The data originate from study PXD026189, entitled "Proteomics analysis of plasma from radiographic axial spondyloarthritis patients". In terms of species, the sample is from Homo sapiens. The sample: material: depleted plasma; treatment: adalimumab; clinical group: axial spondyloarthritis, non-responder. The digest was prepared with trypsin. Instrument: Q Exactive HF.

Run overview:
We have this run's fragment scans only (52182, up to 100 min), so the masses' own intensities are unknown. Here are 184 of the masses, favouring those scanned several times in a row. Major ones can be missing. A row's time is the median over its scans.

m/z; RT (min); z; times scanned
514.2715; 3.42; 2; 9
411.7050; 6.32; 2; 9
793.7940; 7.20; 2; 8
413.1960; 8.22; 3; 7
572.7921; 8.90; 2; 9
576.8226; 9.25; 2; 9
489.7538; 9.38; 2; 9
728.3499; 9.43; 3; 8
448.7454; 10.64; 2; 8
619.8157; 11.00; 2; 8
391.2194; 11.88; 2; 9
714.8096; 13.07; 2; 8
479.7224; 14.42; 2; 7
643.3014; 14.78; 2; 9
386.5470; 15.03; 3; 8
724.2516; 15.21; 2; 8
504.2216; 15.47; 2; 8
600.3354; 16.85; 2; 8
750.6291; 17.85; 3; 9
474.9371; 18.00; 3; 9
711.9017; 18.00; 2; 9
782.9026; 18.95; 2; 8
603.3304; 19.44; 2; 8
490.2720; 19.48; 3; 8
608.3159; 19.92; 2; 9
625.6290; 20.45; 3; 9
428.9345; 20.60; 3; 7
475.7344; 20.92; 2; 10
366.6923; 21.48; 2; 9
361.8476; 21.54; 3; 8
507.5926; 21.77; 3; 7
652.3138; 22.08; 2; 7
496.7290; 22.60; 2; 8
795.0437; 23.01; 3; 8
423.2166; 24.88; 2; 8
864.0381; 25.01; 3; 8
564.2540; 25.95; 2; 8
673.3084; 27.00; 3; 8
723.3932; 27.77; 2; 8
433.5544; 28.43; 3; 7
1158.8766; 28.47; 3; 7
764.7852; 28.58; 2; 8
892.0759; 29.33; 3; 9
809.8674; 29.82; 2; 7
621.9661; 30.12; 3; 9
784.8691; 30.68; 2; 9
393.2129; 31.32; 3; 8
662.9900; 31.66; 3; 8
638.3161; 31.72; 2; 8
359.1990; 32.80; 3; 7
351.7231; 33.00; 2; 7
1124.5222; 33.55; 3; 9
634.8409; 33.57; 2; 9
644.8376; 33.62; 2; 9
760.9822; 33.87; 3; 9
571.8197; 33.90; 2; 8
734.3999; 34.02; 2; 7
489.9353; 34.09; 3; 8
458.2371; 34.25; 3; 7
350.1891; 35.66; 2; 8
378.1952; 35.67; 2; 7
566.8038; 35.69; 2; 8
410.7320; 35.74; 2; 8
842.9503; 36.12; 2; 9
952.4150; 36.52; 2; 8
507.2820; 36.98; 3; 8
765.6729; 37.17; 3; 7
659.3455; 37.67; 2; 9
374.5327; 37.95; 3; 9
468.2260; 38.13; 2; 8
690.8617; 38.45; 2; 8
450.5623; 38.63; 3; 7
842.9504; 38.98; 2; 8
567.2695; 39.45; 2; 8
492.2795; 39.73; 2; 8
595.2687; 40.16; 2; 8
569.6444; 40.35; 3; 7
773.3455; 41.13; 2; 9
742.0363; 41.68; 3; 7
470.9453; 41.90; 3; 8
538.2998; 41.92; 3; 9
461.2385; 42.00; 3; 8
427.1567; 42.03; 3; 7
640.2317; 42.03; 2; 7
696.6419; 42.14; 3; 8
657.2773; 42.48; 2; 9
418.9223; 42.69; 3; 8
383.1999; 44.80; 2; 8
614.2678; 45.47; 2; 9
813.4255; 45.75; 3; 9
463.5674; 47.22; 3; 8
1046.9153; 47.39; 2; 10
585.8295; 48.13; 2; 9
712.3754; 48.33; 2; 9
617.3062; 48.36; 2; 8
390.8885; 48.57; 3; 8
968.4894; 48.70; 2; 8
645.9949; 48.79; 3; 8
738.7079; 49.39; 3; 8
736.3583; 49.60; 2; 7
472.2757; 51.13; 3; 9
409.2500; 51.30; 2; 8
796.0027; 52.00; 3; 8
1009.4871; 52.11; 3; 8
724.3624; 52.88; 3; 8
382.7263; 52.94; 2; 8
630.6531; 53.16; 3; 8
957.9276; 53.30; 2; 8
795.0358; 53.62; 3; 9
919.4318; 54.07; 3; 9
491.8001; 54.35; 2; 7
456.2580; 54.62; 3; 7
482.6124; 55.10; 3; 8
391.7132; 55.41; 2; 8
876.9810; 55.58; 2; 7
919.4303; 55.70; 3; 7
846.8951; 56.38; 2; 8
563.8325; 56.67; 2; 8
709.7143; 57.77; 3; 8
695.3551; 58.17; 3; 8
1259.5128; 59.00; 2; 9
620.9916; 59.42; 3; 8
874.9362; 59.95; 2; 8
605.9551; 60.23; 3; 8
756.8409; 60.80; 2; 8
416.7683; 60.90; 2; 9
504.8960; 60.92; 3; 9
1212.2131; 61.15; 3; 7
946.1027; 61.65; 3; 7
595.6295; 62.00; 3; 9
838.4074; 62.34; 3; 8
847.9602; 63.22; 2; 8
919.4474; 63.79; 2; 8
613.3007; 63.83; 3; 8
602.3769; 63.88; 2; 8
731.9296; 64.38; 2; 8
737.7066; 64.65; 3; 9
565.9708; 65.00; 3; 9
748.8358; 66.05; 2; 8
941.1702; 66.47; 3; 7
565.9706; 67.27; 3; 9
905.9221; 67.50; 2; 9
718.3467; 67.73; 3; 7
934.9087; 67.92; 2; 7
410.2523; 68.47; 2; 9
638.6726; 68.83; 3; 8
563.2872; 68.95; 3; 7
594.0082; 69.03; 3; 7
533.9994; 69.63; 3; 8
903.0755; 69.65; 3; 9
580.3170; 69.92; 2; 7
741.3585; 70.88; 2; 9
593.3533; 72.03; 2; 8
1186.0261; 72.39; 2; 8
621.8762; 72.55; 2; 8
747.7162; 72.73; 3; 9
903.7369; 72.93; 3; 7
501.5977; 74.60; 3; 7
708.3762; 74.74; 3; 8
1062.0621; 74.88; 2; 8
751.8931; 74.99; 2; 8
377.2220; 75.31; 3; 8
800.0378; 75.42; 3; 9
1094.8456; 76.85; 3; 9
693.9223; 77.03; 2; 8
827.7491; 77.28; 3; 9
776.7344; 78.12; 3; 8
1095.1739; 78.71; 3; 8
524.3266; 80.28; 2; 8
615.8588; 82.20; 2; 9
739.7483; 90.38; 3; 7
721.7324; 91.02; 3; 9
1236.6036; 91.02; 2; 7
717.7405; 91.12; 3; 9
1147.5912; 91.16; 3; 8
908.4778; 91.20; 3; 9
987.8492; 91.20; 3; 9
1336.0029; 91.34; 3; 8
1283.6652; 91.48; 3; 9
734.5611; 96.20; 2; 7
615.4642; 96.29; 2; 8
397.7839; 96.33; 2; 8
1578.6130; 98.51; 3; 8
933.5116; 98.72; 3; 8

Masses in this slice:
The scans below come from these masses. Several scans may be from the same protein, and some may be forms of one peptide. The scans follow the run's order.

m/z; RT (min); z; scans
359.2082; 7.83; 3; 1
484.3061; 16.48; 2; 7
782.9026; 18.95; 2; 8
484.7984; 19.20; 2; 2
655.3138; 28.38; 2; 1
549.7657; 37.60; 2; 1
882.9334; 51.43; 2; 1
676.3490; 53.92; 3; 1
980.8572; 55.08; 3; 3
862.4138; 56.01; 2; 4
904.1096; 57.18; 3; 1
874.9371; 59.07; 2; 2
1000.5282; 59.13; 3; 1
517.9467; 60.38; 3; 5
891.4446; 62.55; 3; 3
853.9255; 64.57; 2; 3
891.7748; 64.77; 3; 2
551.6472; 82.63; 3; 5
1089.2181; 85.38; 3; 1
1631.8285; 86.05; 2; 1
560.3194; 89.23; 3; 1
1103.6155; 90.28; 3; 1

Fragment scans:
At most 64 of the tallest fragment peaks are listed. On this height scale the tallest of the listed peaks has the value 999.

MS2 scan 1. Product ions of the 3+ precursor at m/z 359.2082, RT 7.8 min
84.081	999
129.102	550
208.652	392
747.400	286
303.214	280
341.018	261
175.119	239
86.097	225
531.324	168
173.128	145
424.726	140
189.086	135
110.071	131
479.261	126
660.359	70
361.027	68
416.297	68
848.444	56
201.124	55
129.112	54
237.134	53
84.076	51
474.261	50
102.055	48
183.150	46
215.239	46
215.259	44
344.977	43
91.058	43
Candidate: KVTSEDLKR
Match probability: 0.99
Source protein: Interleukin-1 receptor accessory protein (IL1RAP, Q9NPH3)
What each peak is: 175.119 [y1], 303.214 [y2], 416.297 [y3], 208.652 [y3^2], 531.324 [y4], 747.400 [y6], 848.444 [y7], 424.726 [y7^2], 474.261 [y8^2], 173.128 [VT-CO internal], 189.086 [TS internal], 201.124 [VT internal], 84.081 [K-NH3 immonium], 86.097 [L/I immonium], 102.055 [E immonium], 129.112 [R immonium]

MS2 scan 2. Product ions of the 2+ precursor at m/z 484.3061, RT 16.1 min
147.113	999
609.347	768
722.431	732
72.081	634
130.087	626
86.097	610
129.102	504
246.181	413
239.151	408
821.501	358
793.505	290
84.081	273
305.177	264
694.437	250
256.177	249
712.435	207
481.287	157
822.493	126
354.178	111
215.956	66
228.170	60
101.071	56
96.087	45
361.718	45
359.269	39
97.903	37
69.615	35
Candidate: VRPQQLVK
Match probability: 0.99
Source protein: Inter-alpha-trypsin inhibitor heavy chain H4 (ITIH4, Q14624)
What each peak is: 147.113 [y1], 246.181 [y2], 359.269 [y3], 712.435 [y6], 256.177 [b2], 481.287 [b4], 609.347 [b5], 305.177 [b5^2], 722.431 [b6], 361.718 [b6^2], 821.501 [b7], 129.102 [y1-H2O], 130.087 [y1-NH3], 228.170 [y2-H2O], 239.151 [b2-NH3], 694.437 [a6], 793.505 [a7], 354.178 [PQQ internal], 72.081 [V immonium], 84.081 [K-NH3 immonium], 86.097 [L/I immonium], 101.071 [Q immonium]

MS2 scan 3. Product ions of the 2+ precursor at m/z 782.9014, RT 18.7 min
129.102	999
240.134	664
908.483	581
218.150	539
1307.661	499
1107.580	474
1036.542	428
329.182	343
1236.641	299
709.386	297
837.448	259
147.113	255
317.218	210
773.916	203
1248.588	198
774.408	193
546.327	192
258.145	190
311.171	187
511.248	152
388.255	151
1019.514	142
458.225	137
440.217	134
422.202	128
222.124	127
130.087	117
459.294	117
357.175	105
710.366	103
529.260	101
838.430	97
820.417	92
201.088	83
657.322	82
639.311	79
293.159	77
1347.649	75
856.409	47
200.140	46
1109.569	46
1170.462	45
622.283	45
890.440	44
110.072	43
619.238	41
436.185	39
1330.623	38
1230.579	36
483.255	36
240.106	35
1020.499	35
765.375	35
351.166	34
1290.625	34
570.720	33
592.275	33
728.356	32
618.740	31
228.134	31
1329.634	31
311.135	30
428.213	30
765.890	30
Candidate: EKAEAQAQYSAAVAK
Match probability: 0.99
Source protein: Inter-alpha-trypsin inhibitor heavy chain H4 (ITIH4, Q14624)
What each peak is: 147.113 [y1], 218.150 [y2], 317.218 [y3], 388.255 [y4], 459.294 [y5], 546.327 [y6], 709.386 [y7], 837.448 [y8], 908.483 [y9], 1036.542 [y10], 1107.580 [y11], 1307.661 [y13], 258.145 [b2], 329.182 [b3], 458.225 [b4], 529.260 [b5], 657.322 [b6], 728.356 [b7], 856.409 [b8], 1248.588 [b12], 1347.649 [b13], 129.102 [y1-H2O], 130.087 [y1-NH3], 200.140 [y2-H2O], 820.417 [y8-NH3], 1019.514 [y10-NH3], 1290.625 [y13-NH3], 240.134 [b2-H2O], 311.171 [b3-H2O], 440.217 [b4-H2O], 511.248 [b5-H2O], 639.311 [b6-H2O], 1230.579 [b12-H2O], 1329.634 [b13-H2O], 1330.623 [b13-NH3], 201.088 [AE internal]

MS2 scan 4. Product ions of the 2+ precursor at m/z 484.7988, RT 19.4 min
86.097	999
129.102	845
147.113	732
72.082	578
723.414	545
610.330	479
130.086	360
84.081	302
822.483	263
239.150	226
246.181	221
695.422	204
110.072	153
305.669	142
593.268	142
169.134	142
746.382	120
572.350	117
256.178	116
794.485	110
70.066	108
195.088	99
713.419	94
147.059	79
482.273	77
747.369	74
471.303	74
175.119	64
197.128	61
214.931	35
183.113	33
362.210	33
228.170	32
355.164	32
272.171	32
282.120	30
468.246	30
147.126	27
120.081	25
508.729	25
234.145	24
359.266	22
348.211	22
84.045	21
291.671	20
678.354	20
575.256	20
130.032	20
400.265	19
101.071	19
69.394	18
Compared with scan 2, the neutral mass is about 0.99 Da heavier. Shared peaks include scan 2's b2, y1, y2 and y3. Moved by the same mass, divided by the ion's charge: scan 2's b4 to 482.273, b5 to 610.330, b5^2 to 305.669, b6 to 723.414, b6^2 to 362.210.
Candidate: VRPQ[Deamidated]QLVK
Match probability: 0.90
Competing matches: VRPQQ[Deamidated]LVK (confidence 0.05)
Source protein: Inter-alpha-trypsin inhibitor heavy chain H4 (ITIH4, Q14624)
What each peak is (first sequence): 147.113 [y1], 246.181 [y2], 359.266 [y3], 713.419 [y6], 256.178 [b2], 482.273 [b4], 610.330 [b5], 305.669 [b5^2], 723.414 [b6], 362.210 [b6^2], 822.483 [b7], 129.102 [y1-H2O], 130.086 [y1-NH3], 228.170 [y2-H2O], 239.150 [b2-NH3], 695.422 [a6], 794.485 [a7], 468.246 [PQ[Deamidated]QL internal], 70.066 [P immonium], 72.082 [V immonium], 84.045 [Q-NH3 immonium], 84.081 [K-NH3 immonium], 86.097 [L/I immonium], 101.071 [Q immonium]

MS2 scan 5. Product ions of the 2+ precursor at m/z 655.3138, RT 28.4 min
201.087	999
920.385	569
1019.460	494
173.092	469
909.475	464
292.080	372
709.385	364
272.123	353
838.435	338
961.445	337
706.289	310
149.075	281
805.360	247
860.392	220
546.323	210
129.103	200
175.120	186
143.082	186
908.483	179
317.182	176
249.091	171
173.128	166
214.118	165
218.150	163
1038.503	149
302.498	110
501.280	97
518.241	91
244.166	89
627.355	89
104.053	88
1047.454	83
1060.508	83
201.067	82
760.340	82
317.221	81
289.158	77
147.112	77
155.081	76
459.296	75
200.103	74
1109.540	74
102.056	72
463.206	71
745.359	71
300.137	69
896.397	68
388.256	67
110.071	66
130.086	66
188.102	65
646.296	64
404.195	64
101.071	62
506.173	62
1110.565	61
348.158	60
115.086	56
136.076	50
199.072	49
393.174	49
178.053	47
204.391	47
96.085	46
Against scan 3, this peptide measures about 255.18 Da lighter. Recurring here: scan 3's y1, y2, y3, y4, y5, y6 and y7.
Candidate: AEAQ[Deamidated]AQ[Deamidated]YSAAVAK
Match probability: 0.99
Source protein: Inter-alpha-trypsin inhibitor heavy chain H4 (ITIH4, Q14624)
What each peak is: 147.112 [y1], 218.150 [y2], 317.221 [y3], 388.256 [y4], 459.296 [y5], 546.323 [y6], 709.385 [y7], 838.435 [y8], 909.475 [y9], 1038.503 [y10], 1109.540 [y11], 201.087 [b2], 272.123 [b3], 129.103 [y1-H2O], 130.086 [y1-NH3], 173.092 [a2], 393.174 [YSAA internal], 102.056 [E immonium], 136.076 [Y immonium]

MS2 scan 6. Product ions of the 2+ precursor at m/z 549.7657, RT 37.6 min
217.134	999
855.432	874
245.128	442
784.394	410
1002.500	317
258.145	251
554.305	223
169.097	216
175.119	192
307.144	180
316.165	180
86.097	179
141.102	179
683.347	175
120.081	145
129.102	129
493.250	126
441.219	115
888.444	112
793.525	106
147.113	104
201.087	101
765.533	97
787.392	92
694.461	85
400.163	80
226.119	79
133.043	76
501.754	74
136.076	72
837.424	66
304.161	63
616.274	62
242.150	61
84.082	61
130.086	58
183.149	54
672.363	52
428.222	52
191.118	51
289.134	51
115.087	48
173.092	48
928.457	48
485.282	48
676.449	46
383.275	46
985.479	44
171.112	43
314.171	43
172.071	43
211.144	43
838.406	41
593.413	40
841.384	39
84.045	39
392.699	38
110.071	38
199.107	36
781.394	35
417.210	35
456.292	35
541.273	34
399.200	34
Candidate: LSGVEDGHQ[Deamidated]R
Match probability: 0.20
Competing matches: LGAMTSMVC[Carbamidomethyl]K picked at isotope +1 (confidence 0.10)
Source protein: Collagen alpha-1(XV) chain (COL15A1, P39059), if the peptide is right
What each peak is (first sequence): 175.119 [y1], 304.161 [y2], 441.219 [y3], 307.144 [y5^2], 841.384 [y7], 258.145 [b3], 84.045 [E-H2O immonium], 86.097 [L/I immonium], 110.071 [H immonium]

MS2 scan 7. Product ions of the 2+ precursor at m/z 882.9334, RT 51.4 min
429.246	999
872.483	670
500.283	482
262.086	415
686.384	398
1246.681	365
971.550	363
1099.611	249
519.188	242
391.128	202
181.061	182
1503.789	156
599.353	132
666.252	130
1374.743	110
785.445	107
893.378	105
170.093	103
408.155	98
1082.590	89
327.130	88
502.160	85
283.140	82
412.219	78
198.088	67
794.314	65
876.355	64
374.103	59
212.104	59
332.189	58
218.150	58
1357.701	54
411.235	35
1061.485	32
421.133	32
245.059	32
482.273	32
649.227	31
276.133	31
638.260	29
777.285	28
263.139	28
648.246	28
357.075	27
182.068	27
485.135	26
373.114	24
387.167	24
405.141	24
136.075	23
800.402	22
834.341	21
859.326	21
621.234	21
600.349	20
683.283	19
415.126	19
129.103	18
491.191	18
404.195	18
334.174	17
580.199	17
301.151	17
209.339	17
Candidate: NM[Oxidation]EQFQVSVSVAPNAK
Match probability: 0.99
Source protein: Inter-alpha-trypsin inhibitor heavy chain H4 (ITIH4, Q14624)
What each peak is: 218.150 [y2], 332.189 [y3], 429.246 [y4], 500.283 [y5], 599.353 [y6], 686.384 [y7], 785.445 [y8], 872.483 [y9], 971.550 [y10], 1099.611 [y11], 1246.681 [y12], 1374.743 [y13], 1503.789 [y14], 262.086 [b2], 391.128 [b3], 519.188 [b4], 666.252 [b5], 794.314 [b6], 893.378 [b7], 129.103 [y1-H2O], 411.235 [y4-H2O], 412.219 [y4-NH3], 1082.590 [y11-NH3], 1357.701 [y13-NH3], 198.088 [b2-CH4SO], 245.059 [b2-NH3], 327.130 [b3-CH4SO], 373.114 [b3-H2O], 374.103 [b3-NH3], 502.160 [b4-NH3], 648.246 [b5-H2O], 649.227 [b5-NH3], 777.285 [b6-NH3], 876.355 [b7-NH3], 491.191 [a4], 638.260 [a5], 212.104 [PN internal], 276.133 [QF internal], 283.140 [APN internal], 404.195 [QFQ internal], 405.141 [M[Oxidation]EQ internal]

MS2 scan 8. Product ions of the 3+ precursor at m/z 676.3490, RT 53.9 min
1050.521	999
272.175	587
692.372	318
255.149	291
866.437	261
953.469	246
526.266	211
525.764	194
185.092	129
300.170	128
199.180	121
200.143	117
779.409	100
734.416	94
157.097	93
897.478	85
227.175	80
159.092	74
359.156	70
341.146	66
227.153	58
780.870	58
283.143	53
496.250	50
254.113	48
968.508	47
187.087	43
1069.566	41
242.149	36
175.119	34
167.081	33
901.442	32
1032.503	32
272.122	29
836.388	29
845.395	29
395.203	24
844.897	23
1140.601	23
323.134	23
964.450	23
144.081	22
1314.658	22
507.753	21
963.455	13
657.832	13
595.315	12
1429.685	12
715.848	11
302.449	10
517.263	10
Candidate: APSIVQDGPQPSSGLEGMVR picked at isotope +2
Match probability: 0.45
Competing matches: GPPRHPQAGEIEAGGAGGGRR (confidence 0.15)
Source protein: FERM, ARHGEF and pleckstrin domain-containing protein 2 (FARP2, O94887), if the peptide is right
What each peak is (first sequence): 175.119 [y1], 1314.658 [y13], 657.832 [y13^2], 1429.685 [y14]

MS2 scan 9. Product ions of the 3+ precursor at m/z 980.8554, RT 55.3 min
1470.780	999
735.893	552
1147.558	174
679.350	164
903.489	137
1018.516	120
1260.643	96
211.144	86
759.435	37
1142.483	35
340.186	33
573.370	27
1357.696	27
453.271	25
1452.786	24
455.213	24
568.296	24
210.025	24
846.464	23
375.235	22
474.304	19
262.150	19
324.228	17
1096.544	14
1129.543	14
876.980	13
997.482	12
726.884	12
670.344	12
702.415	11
Candidate: not identified

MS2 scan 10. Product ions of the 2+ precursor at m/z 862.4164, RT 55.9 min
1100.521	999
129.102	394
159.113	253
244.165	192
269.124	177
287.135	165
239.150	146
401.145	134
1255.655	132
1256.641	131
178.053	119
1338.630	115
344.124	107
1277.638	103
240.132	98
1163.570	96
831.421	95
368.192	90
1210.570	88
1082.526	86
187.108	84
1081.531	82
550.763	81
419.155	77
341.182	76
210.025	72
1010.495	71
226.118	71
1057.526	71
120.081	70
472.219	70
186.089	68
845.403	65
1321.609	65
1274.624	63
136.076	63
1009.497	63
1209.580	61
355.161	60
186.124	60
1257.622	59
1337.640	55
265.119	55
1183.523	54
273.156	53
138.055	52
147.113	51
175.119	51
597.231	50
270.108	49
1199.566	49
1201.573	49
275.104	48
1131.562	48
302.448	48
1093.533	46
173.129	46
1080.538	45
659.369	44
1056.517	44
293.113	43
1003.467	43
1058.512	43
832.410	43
Candidate: ANTVQ[Deamidated]EATFQM[Oxidation]ELPK
Match probability: 0.45
Competing matches: ANTVQEATFQM[Oxidation]ELPK picked at isotope +1 (confidence 0.25); ANTVQEATFQ[Deamidated]M[Oxidation]ELPK (confidence 0.20)
Source protein: Inter-alpha-trypsin inhibitor heavy chain H4 (ITIH4, Q14624)
What each peak is (first sequence): 147.113 [y1], 244.165 [y2], 1009.497 [y8], 1080.538 [y9], 1209.580 [y10], 1338.630 [y11], 186.089 [b2], 287.135 [b3], 129.102 [y1-H2O], 1274.624 [y11-CH4SO], 1321.609 [y11-NH3], 269.124 [b3-H2O], 270.108 [b3-NH3], 368.192 [b4-H2O], 120.081 [F immonium], 1010.495 [y8 iso1]

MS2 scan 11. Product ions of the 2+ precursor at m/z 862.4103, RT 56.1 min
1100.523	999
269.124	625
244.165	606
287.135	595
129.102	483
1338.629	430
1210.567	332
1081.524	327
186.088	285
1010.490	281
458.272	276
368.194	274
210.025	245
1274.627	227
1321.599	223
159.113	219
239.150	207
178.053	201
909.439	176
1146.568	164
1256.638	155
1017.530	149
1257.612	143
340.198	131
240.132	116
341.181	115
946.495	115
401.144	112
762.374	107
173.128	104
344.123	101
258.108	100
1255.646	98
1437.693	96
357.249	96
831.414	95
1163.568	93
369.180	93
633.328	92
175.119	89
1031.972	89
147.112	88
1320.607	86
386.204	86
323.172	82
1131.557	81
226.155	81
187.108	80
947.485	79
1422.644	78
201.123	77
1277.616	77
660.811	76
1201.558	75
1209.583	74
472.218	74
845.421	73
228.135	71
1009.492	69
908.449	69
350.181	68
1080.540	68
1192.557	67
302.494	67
Candidate: ANTVQEATFQ[Deamidated]M[Oxidation]ELPK
Match probability: 0.99
Source protein: Inter-alpha-trypsin inhibitor heavy chain H4 (ITIH4, Q14624)
What each peak is: 147.112 [y1], 244.165 [y2], 357.249 [y3], 633.328 [y5], 762.374 [y6], 909.439 [y7], 1010.490 [y8], 1081.524 [y9], 1210.567 [y10], 1338.629 [y11], 1437.693 [y12], 186.088 [b2], 287.135 [b3], 386.204 [b4], 129.102 [y1-H2O], 226.155 [y2-H2O], 1017.530 [y9-CH4SO], 1146.568 [y10-CH4SO], 1192.557 [y10-H2O], 1274.627 [y11-CH4SO], 1320.607 [y11-H2O], 1321.599 [y11-NH3], 660.811 [y11-H2O^2], 269.124 [b3-H2O], 368.194 [b4-H2O], 369.180 [b4-NH3], 173.128 [TV-CO internal], 201.123 [TV internal], 228.135 [VQ internal], 258.108 [QE internal]

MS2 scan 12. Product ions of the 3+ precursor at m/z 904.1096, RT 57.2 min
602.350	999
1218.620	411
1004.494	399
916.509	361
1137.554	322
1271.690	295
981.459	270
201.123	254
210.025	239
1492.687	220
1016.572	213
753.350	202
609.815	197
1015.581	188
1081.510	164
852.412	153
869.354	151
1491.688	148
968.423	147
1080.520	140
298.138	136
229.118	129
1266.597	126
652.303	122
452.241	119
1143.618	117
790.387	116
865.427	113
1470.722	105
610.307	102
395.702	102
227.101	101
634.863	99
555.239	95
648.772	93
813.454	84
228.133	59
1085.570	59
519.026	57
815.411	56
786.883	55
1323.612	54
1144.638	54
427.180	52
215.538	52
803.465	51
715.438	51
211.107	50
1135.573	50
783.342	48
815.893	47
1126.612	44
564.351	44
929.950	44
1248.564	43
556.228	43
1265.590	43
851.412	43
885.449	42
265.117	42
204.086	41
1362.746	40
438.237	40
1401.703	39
Candidate: HRQ[Deamidated]GPVNLLSDPEQ[Deamidated]GVEVTGQYER
Match probability: 0.50
Competing matches: HRQGPVN[Deamidated]LLSDPEQ[Deamidated]GVEVTGQYER (confidence 0.35)
Source protein: Inter-alpha-trypsin inhibitor heavy chain H4 (ITIH4, Q14624)
What each peak is (first sequence): 652.303 [y5], 753.350 [y6], 852.412 [y7], 981.459 [y8], 1080.520 [y9], 1137.554 [y10], 1266.597 [y11], 1492.687 [y13], 790.387 [b7], 395.702 [b7^2], 452.241 [b8^2], 1016.572 [b9], 1218.620 [b11], 609.815 [b11^2], 815.893 [b15^2], 865.427 [b16^2], 929.950 [b17^2], 1248.564 [y11-H2O], 1085.570 [b10-H2O]

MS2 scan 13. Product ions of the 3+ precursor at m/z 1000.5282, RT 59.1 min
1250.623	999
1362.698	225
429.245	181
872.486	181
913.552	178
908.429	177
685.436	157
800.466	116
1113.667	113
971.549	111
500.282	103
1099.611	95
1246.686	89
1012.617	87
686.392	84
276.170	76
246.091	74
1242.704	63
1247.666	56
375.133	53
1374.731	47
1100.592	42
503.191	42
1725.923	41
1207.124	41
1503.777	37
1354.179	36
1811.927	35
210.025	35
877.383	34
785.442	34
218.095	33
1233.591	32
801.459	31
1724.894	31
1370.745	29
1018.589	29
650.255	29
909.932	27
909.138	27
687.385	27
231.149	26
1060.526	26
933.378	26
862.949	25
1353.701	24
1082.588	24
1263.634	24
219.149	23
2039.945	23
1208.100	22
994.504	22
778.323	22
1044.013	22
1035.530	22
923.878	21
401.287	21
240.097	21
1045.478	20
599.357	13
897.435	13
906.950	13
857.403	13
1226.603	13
Candidate: FKPTLSQ[Deamidated]QQ[Deamidated]KSPEQQETVLDGNLIIR
Match probability: 0.30
Competing matches: FKPTLSQ[Deamidated]Q[Deamidated]QKSPEQQETVLDGNLIIR (confidence 0.30); FKPTLSQQ[Deamidated]Q[Deamidated]KSPEQQETVLDGNLIIR (confidence 0.30)
Source protein: Inter-alpha-trypsin inhibitor heavy chain H4 (ITIH4, Q14624)
What each peak is (first sequence): 401.287 [y3], 685.436 [y6], 800.466 [y7], 913.552 [y8], 1012.617 [y9], 1113.667 [y10], 1242.704 [y11], 1370.745 [y12], 1724.894 [y15], 862.949 [y15^2], 1811.927 [y16], 1207.124 [y21^2], 1263.634 [y22^2], 1362.698 [y24^2], 276.170 [b2], 1060.526 [b9], 1044.013 [b18^2], 1353.701 [y24-H2O^2], 1354.179 [y24-NH3^2], 994.504 [precursor-H2O^3]

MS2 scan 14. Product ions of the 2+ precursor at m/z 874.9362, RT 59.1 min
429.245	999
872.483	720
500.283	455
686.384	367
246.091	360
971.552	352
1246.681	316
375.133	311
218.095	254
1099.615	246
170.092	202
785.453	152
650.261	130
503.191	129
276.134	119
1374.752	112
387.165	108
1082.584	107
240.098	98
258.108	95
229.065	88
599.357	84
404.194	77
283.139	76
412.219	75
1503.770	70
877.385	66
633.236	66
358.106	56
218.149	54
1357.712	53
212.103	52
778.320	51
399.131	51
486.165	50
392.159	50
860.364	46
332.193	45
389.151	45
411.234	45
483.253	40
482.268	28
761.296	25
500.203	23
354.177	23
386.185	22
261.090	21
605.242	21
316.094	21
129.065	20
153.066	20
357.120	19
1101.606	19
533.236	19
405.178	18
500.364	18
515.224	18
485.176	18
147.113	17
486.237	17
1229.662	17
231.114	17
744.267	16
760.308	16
Relative to scan 7, this peptide measures about 15.99 Da lighter. Recurring here: that scan's y6, y7, y8, y9, y10, y11, y12 and y14. Moved by the same mass: scan 7's b2 to 246.091, b3 to 375.133, b4 to 503.191, b5 to 650.261, b6 to 778.320.
Candidate: NMEQFQVSVSVAPNAK
Match probability: 0.99
Source protein: Inter-alpha-trypsin inhibitor heavy chain H4 (ITIH4, Q14624)
What each peak is: 147.113 [y1], 218.149 [y2], 332.193 [y3], 429.245 [y4], 500.283 [y5], 599.357 [y6], 686.384 [y7], 785.453 [y8], 872.483 [y9], 971.552 [y10], 1099.615 [y11], 1246.681 [y12], 1503.770 [y14], 246.091 [b2], 375.133 [b3], 503.191 [b4], 650.261 [b5], 778.320 [b6], 877.385 [b7], 411.234 [y4-H2O], 412.219 [y4-NH3], 483.253 [y5-NH3], 1082.584 [y11-NH3], 1229.662 [y12-NH3], 1357.712 [y13-NH3], 229.065 [b2-NH3], 357.120 [b3-H2O], 358.106 [b3-NH3], 486.165 [b4-NH3], 633.236 [b5-NH3], 760.308 [b6-H2O], 761.296 [b6-NH3], 860.364 [b7-NH3], 218.095 [a2], 212.103 [PN internal], 240.098 [EQ-H2O internal], 258.108 [EQ internal], 261.090 [ME internal], 276.134 [QF internal], 283.139 [APN internal], 354.177 [APNA internal], 387.165 [EQF-H2O internal], 389.151 [MEQ internal], 404.194 [QFQ internal], 405.178 [EQF internal], 533.236 [EQFQ internal]

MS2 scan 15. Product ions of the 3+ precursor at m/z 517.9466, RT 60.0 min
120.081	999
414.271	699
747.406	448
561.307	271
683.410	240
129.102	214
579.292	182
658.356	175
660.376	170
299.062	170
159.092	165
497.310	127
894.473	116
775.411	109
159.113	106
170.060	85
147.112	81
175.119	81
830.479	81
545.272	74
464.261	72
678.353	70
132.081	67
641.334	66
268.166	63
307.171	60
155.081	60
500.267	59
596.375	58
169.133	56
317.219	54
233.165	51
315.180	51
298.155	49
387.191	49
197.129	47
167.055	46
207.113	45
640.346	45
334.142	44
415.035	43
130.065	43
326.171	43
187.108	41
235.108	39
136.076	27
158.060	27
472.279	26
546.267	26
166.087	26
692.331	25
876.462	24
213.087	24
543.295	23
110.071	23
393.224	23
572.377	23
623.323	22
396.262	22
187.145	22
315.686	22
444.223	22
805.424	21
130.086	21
Candidate: WKETLFSVM[Oxidation]PGLK
Match probability: 0.99
Source protein: Inter-alpha-trypsin inhibitor heavy chain H4 (ITIH4, Q14624)
What each peak is: 147.112 [y1], 317.219 [y3], 159.113 [y3^2], 414.271 [y4], 561.307 [y5], 660.376 [y6], 747.406 [y7], 894.473 [y8], 315.180 [b2], 444.223 [b3], 545.272 [b4], 658.356 [b5], 805.424 [b6], 129.102 [y1-H2O], 130.086 [y1-NH3], 396.262 [y4-H2O], 497.310 [y5-CH4SO], 596.375 [y6-CH4SO], 683.410 [y7-CH4SO], 830.479 [y8-CH4SO], 876.462 [y8-H2O], 298.155 [b2-NH3], 640.346 [b5-H2O], 641.334 [b5-NH3], 155.081 [PG internal], 187.108 [SV internal], 207.113 [FS-CO internal], 235.108 [FS internal], 268.166 [PGL internal], 334.142 [SVM[Oxidation] internal], 472.279 [KETL internal], 120.081 [F immonium], 159.092 [W immonium]

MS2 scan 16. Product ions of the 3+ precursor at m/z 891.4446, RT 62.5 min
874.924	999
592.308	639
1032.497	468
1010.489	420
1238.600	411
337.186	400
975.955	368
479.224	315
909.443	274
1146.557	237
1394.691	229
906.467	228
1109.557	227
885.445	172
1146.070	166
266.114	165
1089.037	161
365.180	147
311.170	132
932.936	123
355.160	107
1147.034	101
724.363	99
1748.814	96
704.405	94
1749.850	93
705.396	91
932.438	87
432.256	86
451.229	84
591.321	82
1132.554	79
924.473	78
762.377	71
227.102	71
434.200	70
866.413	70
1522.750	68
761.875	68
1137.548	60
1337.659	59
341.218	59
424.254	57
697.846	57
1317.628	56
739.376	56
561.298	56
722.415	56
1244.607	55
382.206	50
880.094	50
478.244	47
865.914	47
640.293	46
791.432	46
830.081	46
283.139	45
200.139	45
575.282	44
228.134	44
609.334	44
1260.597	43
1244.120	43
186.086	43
Candidate: QGPVNLLSDPEQGVEVTGQYEREK
Match probability: 0.99
Source protein: Inter-alpha-trypsin inhibitor heavy chain H4 (ITIH4, Q14624)
What each peak is: 432.256 [y3], 561.298 [y4], 724.363 [y5], 909.443 [y7], 1010.489 [y8], 1109.557 [y9], 1238.600 [y10], 1337.659 [y11], 1394.691 [y12], 697.846 [y12^2], 1522.750 [y13], 761.875 [y13^2], 874.924 [y15^2], 932.438 [y16^2], 975.955 [y17^2], 1032.497 [y18^2], 1089.037 [y19^2], 1146.070 [y20^2], 1244.120 [y22^2], 186.086 [b2], 283.139 [b3], 382.206 [b4], 609.334 [b6], 722.415 [b7], 924.473 [b9], 865.914 [y15-H2O^2], 866.413 [y15-NH3^2], 1137.548 [y20-NH3^2], 266.114 [b3-NH3], 365.180 [b4-NH3], 478.244 [b5-H2O], 479.224 [b5-NH3], 591.321 [b6-H2O], 592.308 [b6-NH3], 704.405 [b7-H2O], 705.396 [b7-NH3], 791.432 [b8-H2O], 906.467 [b9-H2O], 1132.554 [b11-H2O], 1317.628 [b13-H2O], 885.445 [precursor-H2O^3], 200.139 [NL-CO internal], 227.102 [PE internal], 228.134 [NL internal], 311.170 [PVN internal], 341.218 [NLL internal], 355.160 [PEQ internal], 424.254 [PVNL internal], 640.293 [PEQGVE internal], 762.377 [y13^2 iso1], 932.936 [y16^2 iso1]

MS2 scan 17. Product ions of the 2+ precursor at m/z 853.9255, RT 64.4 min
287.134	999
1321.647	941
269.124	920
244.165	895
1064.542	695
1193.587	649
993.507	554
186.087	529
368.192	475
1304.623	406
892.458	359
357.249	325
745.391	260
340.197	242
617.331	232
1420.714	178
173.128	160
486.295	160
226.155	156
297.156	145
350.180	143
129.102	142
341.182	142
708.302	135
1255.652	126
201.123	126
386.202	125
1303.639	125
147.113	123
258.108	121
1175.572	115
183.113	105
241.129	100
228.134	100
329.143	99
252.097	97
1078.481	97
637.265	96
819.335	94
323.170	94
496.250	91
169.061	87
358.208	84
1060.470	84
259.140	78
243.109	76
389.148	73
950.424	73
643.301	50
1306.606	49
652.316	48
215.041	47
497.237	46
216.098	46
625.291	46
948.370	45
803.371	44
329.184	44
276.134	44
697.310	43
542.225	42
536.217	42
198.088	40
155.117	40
Compared with scan 11, this peptide measures about 16.97 Da lighter. The peaks in common include scan 11's b2, b3, b4, y1, y2 and y3. Shifted by that mass: that scan's y6 to 745.391, y7 to 892.458, y8 to 993.507, y9 to 1064.542, y10 to 1193.587.
Candidate: ANTVQEATFQMELPK
Match probability: 0.99
Source protein: Inter-alpha-trypsin inhibitor heavy chain H4 (ITIH4, Q14624)
What each peak is: 147.113 [y1], 244.165 [y2], 357.249 [y3], 486.295 [y4], 617.331 [y5], 745.391 [y6], 892.458 [y7], 993.507 [y8], 1064.542 [y9], 1193.587 [y10], 1321.647 [y11], 1420.714 [y12], 186.087 [b2], 287.134 [b3], 386.202 [b4], 643.301 [b6], 129.102 [y1-H2O], 226.155 [y2-H2O], 1175.572 [y10-H2O], 1303.639 [y11-H2O], 1304.623 [y11-NH3], 652.316 [y11-H2O^2], 169.061 [b2-NH3], 269.124 [b3-H2O], 368.192 [b4-H2O], 496.250 [b5-H2O], 497.237 [b5-NH3], 625.291 [b6-H2O], 697.310 [b7-NH3], 259.140 [a3], 358.208 [a4], 173.128 [TV-CO internal], 183.113 [TV-H2O internal], 198.088 [NT-H2O internal], 201.123 [TV internal], 216.098 [NT internal], 228.134 [VQ internal], 258.108 [QE internal], 276.134 [FQ internal], 329.143 [QEA internal], 329.184 [TVQ internal], 389.148 [QME internal], 536.217 [FQME internal]

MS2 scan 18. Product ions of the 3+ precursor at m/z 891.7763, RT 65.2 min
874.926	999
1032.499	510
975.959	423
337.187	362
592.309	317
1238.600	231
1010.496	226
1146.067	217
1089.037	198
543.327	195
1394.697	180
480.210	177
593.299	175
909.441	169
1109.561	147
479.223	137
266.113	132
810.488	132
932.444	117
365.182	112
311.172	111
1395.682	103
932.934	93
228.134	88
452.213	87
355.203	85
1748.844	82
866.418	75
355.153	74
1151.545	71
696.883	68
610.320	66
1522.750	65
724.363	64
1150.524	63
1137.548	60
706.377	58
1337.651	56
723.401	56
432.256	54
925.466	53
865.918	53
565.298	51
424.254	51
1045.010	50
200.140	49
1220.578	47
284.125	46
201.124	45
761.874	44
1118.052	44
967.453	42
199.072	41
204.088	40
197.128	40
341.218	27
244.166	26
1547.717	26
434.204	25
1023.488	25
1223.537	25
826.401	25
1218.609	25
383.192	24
Relative to scan 16, this peptide measures about 1.00 Da heavier. Recurring here: that scan's y13, y13^2, y15^2, y16^2, y17^2, y18^2, y19^2 and y20^2. Moved by the same mass: scan 16's b4 to 383.192, b6 to 610.320, b7 to 723.401, b9 to 925.466.
Candidate: Q[Deamidated]GPVNLLSDPEQGVEVTGQYEREK
Match probability: 0.90
Source protein: Inter-alpha-trypsin inhibitor heavy chain H4 (ITIH4, Q14624)
What each peak is: 432.256 [y3], 724.363 [y5], 909.441 [y7], 1010.496 [y8], 1109.561 [y9], 1238.600 [y10], 1337.651 [y11], 1394.697 [y12], 1522.750 [y13], 761.874 [y13^2], 826.401 [y14^2], 1748.844 [y15], 874.926 [y15^2], 932.444 [y16^2], 975.959 [y17^2], 1032.499 [y18^2], 1089.037 [y19^2], 1146.067 [y20^2], 284.125 [b3], 383.192 [b4], 610.320 [b6], 723.401 [b7], 925.466 [b9], 1151.545 [b11], 1220.578 [y10-H2O], 865.918 [y15-H2O^2], 866.418 [y15-NH3^2], 967.453 [y17-NH3^2], 1023.488 [y18-H2O^2], 1137.548 [y20-NH3^2], 266.113 [b3-H2O], 365.182 [b4-H2O], 479.223 [b5-H2O], 480.210 [b5-NH3], 592.309 [b6-H2O], 593.299 [b6-NH3], 706.377 [b7-NH3], 1547.717 [b15-NH3], 197.128 [PV internal], 200.140 [NL-CO internal], 201.124 [LS internal], 228.134 [NL internal], 311.172 [PVN internal], 341.218 [NLL internal], 424.254 [PVNL internal]

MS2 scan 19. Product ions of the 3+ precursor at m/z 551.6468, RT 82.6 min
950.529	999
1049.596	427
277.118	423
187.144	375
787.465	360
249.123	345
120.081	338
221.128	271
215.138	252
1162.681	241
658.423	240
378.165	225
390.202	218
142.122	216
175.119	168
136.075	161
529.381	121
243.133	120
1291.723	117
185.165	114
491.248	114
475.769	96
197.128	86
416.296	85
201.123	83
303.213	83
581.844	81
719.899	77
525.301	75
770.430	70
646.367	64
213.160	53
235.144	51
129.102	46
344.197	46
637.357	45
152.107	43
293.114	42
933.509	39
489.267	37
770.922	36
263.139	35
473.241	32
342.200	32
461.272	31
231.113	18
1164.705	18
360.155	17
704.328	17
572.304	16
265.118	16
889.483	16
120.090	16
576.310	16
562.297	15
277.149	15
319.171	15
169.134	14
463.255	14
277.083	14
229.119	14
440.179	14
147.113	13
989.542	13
Candidate: ITFELVYEELLKR
Match probability: 0.99
Source protein: Inter-alpha-trypsin inhibitor heavy chain H4 (ITIH4, Q14624)
What each peak is: 175.119 [y1], 303.213 [y2], 416.296 [y3], 529.381 [y4], 658.423 [y5], 787.465 [y6], 950.529 [y7], 475.769 [y7^2], 1049.596 [y8], 525.301 [y8^2], 1162.681 [y9], 581.844 [y9^2], 1291.723 [y10], 646.367 [y10^2], 719.899 [y11^2], 770.430 [y12^2], 215.138 [b2], 491.248 [b4], 933.509 [y7-NH3], 637.357 [y10-H2O^2], 197.128 [b2-H2O], 344.197 [b3-H2O], 473.241 [b4-H2O], 187.144 [a2], 463.255 [a4], 185.165 [LV-CO internal], 213.160 [LV internal], 221.128 [TF-CO internal], 231.113 [TF-H2O internal], 235.144 [VY-CO internal], 243.133 [EL internal], 249.123 [TF internal], 263.139 [VY internal], 265.118 [YE-CO internal], 277.118 [FE internal], 293.114 [YE internal], 342.200 [ELV internal], 360.155 [TFE-H2O internal], 378.165 [TFE internal], 390.202 [FEL internal], 489.267 [FELV internal], 120.081 [F immonium], 136.075 [Y immonium]

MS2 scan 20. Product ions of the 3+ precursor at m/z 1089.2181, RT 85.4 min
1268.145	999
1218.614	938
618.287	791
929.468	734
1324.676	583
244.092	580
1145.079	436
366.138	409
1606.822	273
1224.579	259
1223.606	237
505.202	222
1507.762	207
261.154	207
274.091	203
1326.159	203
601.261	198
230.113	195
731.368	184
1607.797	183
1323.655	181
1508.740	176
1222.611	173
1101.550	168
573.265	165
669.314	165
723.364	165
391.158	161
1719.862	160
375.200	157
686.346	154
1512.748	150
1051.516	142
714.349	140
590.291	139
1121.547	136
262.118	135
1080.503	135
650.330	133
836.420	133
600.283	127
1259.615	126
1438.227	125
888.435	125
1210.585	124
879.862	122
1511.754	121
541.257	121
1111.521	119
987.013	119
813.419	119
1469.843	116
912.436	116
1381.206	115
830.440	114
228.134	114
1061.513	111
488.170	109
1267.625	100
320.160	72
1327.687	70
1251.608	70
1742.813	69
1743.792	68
Candidate: DQFNLIVFSTEATQW[Trp->Kynurenin]RPSLVPASAENVNK
Match probability: 0.35
Source protein: Inter-alpha-trypsin inhibitor heavy chain H4 (ITIH4, Q14624), if the peptide is right
What each peak is: 261.154 [y2], 929.468 [y9], 1101.550 [y20^2], 1145.079 [y21^2], 1218.614 [y22^2], 1268.145 [y23^2], 1324.676 [y24^2], 1381.206 [y25^2], 1438.227 [y26^2], 244.092 [b2], 391.158 [b3], 505.202 [b4], 618.287 [b5], 731.368 [b6], 830.440 [b7], 912.436 [y9-NH3], 1259.615 [y23-NH3^2], 488.170 [b4-NH3], 600.283 [b5-H2O], 601.261 [b5-NH3], 714.349 [b6-NH3], 813.419 [b7-NH3], 1323.655 [b24-NH3^2], 590.291 [a5], 228.134 [NL internal], 230.113 [TQ internal], 262.118 [FN internal], 375.200 [FNL internal]

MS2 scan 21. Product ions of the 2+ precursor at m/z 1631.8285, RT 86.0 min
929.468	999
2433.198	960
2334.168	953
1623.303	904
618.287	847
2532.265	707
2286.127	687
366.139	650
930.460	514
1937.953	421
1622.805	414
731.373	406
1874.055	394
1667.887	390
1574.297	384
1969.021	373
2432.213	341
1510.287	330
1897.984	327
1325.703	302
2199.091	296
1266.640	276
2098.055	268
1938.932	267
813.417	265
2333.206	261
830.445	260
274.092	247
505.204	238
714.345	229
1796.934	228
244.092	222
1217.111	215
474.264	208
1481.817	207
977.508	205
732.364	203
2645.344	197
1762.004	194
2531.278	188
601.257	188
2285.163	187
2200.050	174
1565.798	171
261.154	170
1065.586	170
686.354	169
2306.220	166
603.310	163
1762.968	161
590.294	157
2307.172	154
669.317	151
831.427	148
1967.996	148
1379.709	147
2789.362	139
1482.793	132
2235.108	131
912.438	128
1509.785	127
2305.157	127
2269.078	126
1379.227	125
Candidate: DQFNLIVFSTEATQ[Deamidated]WRPSLVPASAENVNK
Match probability: 0.98
Source protein: Inter-alpha-trypsin inhibitor heavy chain H4 (ITIH4, Q14624)
What each peak is: 261.154 [y2], 474.264 [y4], 603.310 [y5], 929.468 [y9], 1325.703 [y13], 1481.817 [y14], 1667.887 [y15], 1796.934 [y16], 1897.984 [y17], 1969.021 [y18], 2098.055 [y19], 2199.091 [y20], 2286.127 [y21], 2433.198 [y22], 1217.111 [y22^2], 2532.265 [y23], 1266.640 [y23^2], 2645.344 [y24], 1379.709 [y25^2], 1510.287 [y27^2], 1574.297 [y28^2], 244.092 [b2], 505.204 [b4], 618.287 [b5], 731.373 [b6], 830.445 [b7], 977.508 [b8], 1937.953 [b16], 2235.108 [b19], 2334.168 [b20], 2789.362 [b25], 912.438 [y9-NH3], 2269.078 [y21-NH3], 1565.798 [y28-NH3^2], 601.257 [b5-NH3], 714.345 [b6-NH3], 813.417 [b7-NH3], 590.294 [a5], 1622.805 [precursor-H2O^2], 1623.303 [precursor-NH3^2]

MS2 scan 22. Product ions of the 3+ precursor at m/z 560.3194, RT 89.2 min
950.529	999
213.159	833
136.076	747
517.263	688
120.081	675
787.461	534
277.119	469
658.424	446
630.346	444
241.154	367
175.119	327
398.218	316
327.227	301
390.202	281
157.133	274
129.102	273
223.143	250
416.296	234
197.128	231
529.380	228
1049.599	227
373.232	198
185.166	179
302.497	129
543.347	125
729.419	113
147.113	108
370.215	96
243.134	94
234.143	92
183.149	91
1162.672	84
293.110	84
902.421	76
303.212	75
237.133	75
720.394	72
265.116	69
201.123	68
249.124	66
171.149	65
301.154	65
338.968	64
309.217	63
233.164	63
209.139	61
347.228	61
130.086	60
Against scan 19, the neutral mass is about 26.02 Da heavier. Recurring here: that scan's y2, y3, y4, y5, y6, y7, y8 and y9. Moved by the same mass: that scan's b2 to 241.154, b4 to 517.263.
Candidate: [Delta:H(2)C(2)]-ITFELVYEELLKR
Match probability: 0.90
Source protein: Inter-alpha-trypsin inhibitor heavy chain H4 (ITIH4, Q14624)
What each peak is: 175.119 [y1], 303.212 [y2], 416.296 [y3], 529.380 [y4], 658.424 [y5], 787.461 [y6], 950.529 [y7], 1049.599 [y8], 1162.672 [y9], 241.154 [b2], 517.263 [b4], 630.346 [b5], 729.419 [b6], 223.143 [b2-H2O], 370.215 [b3-H2O], 213.159 [a2], 243.134 [EL internal], 249.124 [TF internal], 265.116 [YE-CO internal], 277.119 [FE internal], 293.110 [YE internal], 390.202 [FEL internal], 120.081 [F immonium], 136.076 [Y immonium]

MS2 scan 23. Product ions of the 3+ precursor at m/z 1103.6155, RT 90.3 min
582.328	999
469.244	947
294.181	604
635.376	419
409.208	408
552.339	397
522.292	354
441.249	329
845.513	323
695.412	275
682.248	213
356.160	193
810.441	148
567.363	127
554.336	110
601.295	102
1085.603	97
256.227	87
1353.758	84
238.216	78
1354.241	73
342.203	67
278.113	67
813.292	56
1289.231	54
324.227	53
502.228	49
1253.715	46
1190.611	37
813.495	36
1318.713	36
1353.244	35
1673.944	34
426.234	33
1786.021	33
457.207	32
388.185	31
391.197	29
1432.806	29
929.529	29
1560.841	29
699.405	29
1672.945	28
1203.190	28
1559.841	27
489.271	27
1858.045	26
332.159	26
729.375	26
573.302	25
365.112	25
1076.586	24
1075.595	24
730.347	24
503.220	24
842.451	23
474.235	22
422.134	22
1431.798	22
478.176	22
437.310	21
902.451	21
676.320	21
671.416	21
Candidate: DLKIVVLM[Oxidation]LTGEVPEQQLEEAQRVILQAK picked at isotope +2
Match probability: 0.30
Competing matches: FVYFGLAAGLKFVGFIFIFLAWYSIKYK (confidence 0.20)
Source protein: Collagen alpha-3(VI) chain (COL6A3, P12111), if the peptide is right
What each peak is (first sequence): 699.405 [y12^2], 1076.586 [b19^2], 1318.713 [b23^2], 552.339 [b5-NH3]

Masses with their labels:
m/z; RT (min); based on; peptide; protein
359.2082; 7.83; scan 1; KVTSEDLKR; IL1RAP
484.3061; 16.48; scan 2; VRPQQLVK; ITIH4
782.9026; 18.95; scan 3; EKAEAQAQYSAAVAK; ITIH4
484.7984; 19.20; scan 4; VRPQ[Deamidated]QLVK (site uncertain); ITIH4
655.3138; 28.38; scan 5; AEAQ[Deamidated]AQ[Deamidated]YSAAVAK; ITIH4
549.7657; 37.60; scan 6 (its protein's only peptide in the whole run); LSGVEDGHQ[Deamidated]R (only a guess); COL15A1, if the peptide is right (rests on one peptide)
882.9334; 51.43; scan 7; NM[Oxidation]EQFQVSVSVAPNAK; ITIH4
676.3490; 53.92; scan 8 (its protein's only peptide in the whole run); APSIVQDGPQPSSGLEGMVR picked at isotope +2 (only a guess); FARP2, if the peptide is right (rests on one peptide)
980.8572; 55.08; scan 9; unknown; -
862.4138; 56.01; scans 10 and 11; ANTVQEATFQ[Deamidated]M[Oxidation]ELPK; ITIH4
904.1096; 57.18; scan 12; HRQ[Deamidated]GPVNLLSDPEQ[Deamidated]GVEVTGQYER (site uncertain); ITIH4
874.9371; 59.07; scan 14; NMEQFQVSVSVAPNAK; ITIH4
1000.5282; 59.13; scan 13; FKPTLSQ[Deamidated]QQ[Deamidated]KSPEQQETVLDGNLIIR (site uncertain); ITIH4
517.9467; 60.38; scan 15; WKETLFSVM[Oxidation]PGLK; ITIH4
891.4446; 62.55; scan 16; QGPVNLLSDPEQGVEVTGQYEREK; ITIH4
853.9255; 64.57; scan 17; ANTVQEATFQMELPK; ITIH4
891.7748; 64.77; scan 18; Q[Deamidated]GPVNLLSDPEQGVEVTGQYEREK; ITIH4
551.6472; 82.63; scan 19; ITFELVYEELLKR; ITIH4
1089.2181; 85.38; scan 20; DQFNLIVFSTEATQW[Trp->Kynurenin]RPSLVPASAENVNK (only a guess); ITIH4, if the peptide is right
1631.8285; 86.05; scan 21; DQFNLIVFSTEATQ[Deamidated]WRPSLVPASAENVNK; ITIH4
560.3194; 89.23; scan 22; [Delta:H(2)C(2)]-ITFELVYEELLKR; ITIH4
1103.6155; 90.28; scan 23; DLKIVVLM[Oxidation]LTGEVPEQQLEEAQRVILQAK picked at isotope +2 (only a guess); COL6A3, if the peptide is right

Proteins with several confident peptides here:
- Scans 2, 3, 4, 5, 7, 10, 11, 12, 13, 14, 15, 16, 17, 18, 19, 21 and 22: 11 peptides of Inter-alpha-trypsin inhibitor heavy chain H4 (ITIH4, Q14624). These scans cover residues 61-75, 97-111, 124-152, 163-170, 215-240, 308-336, 752-777 and 814-826 of its 930 residues. Scan 20 may belong here too.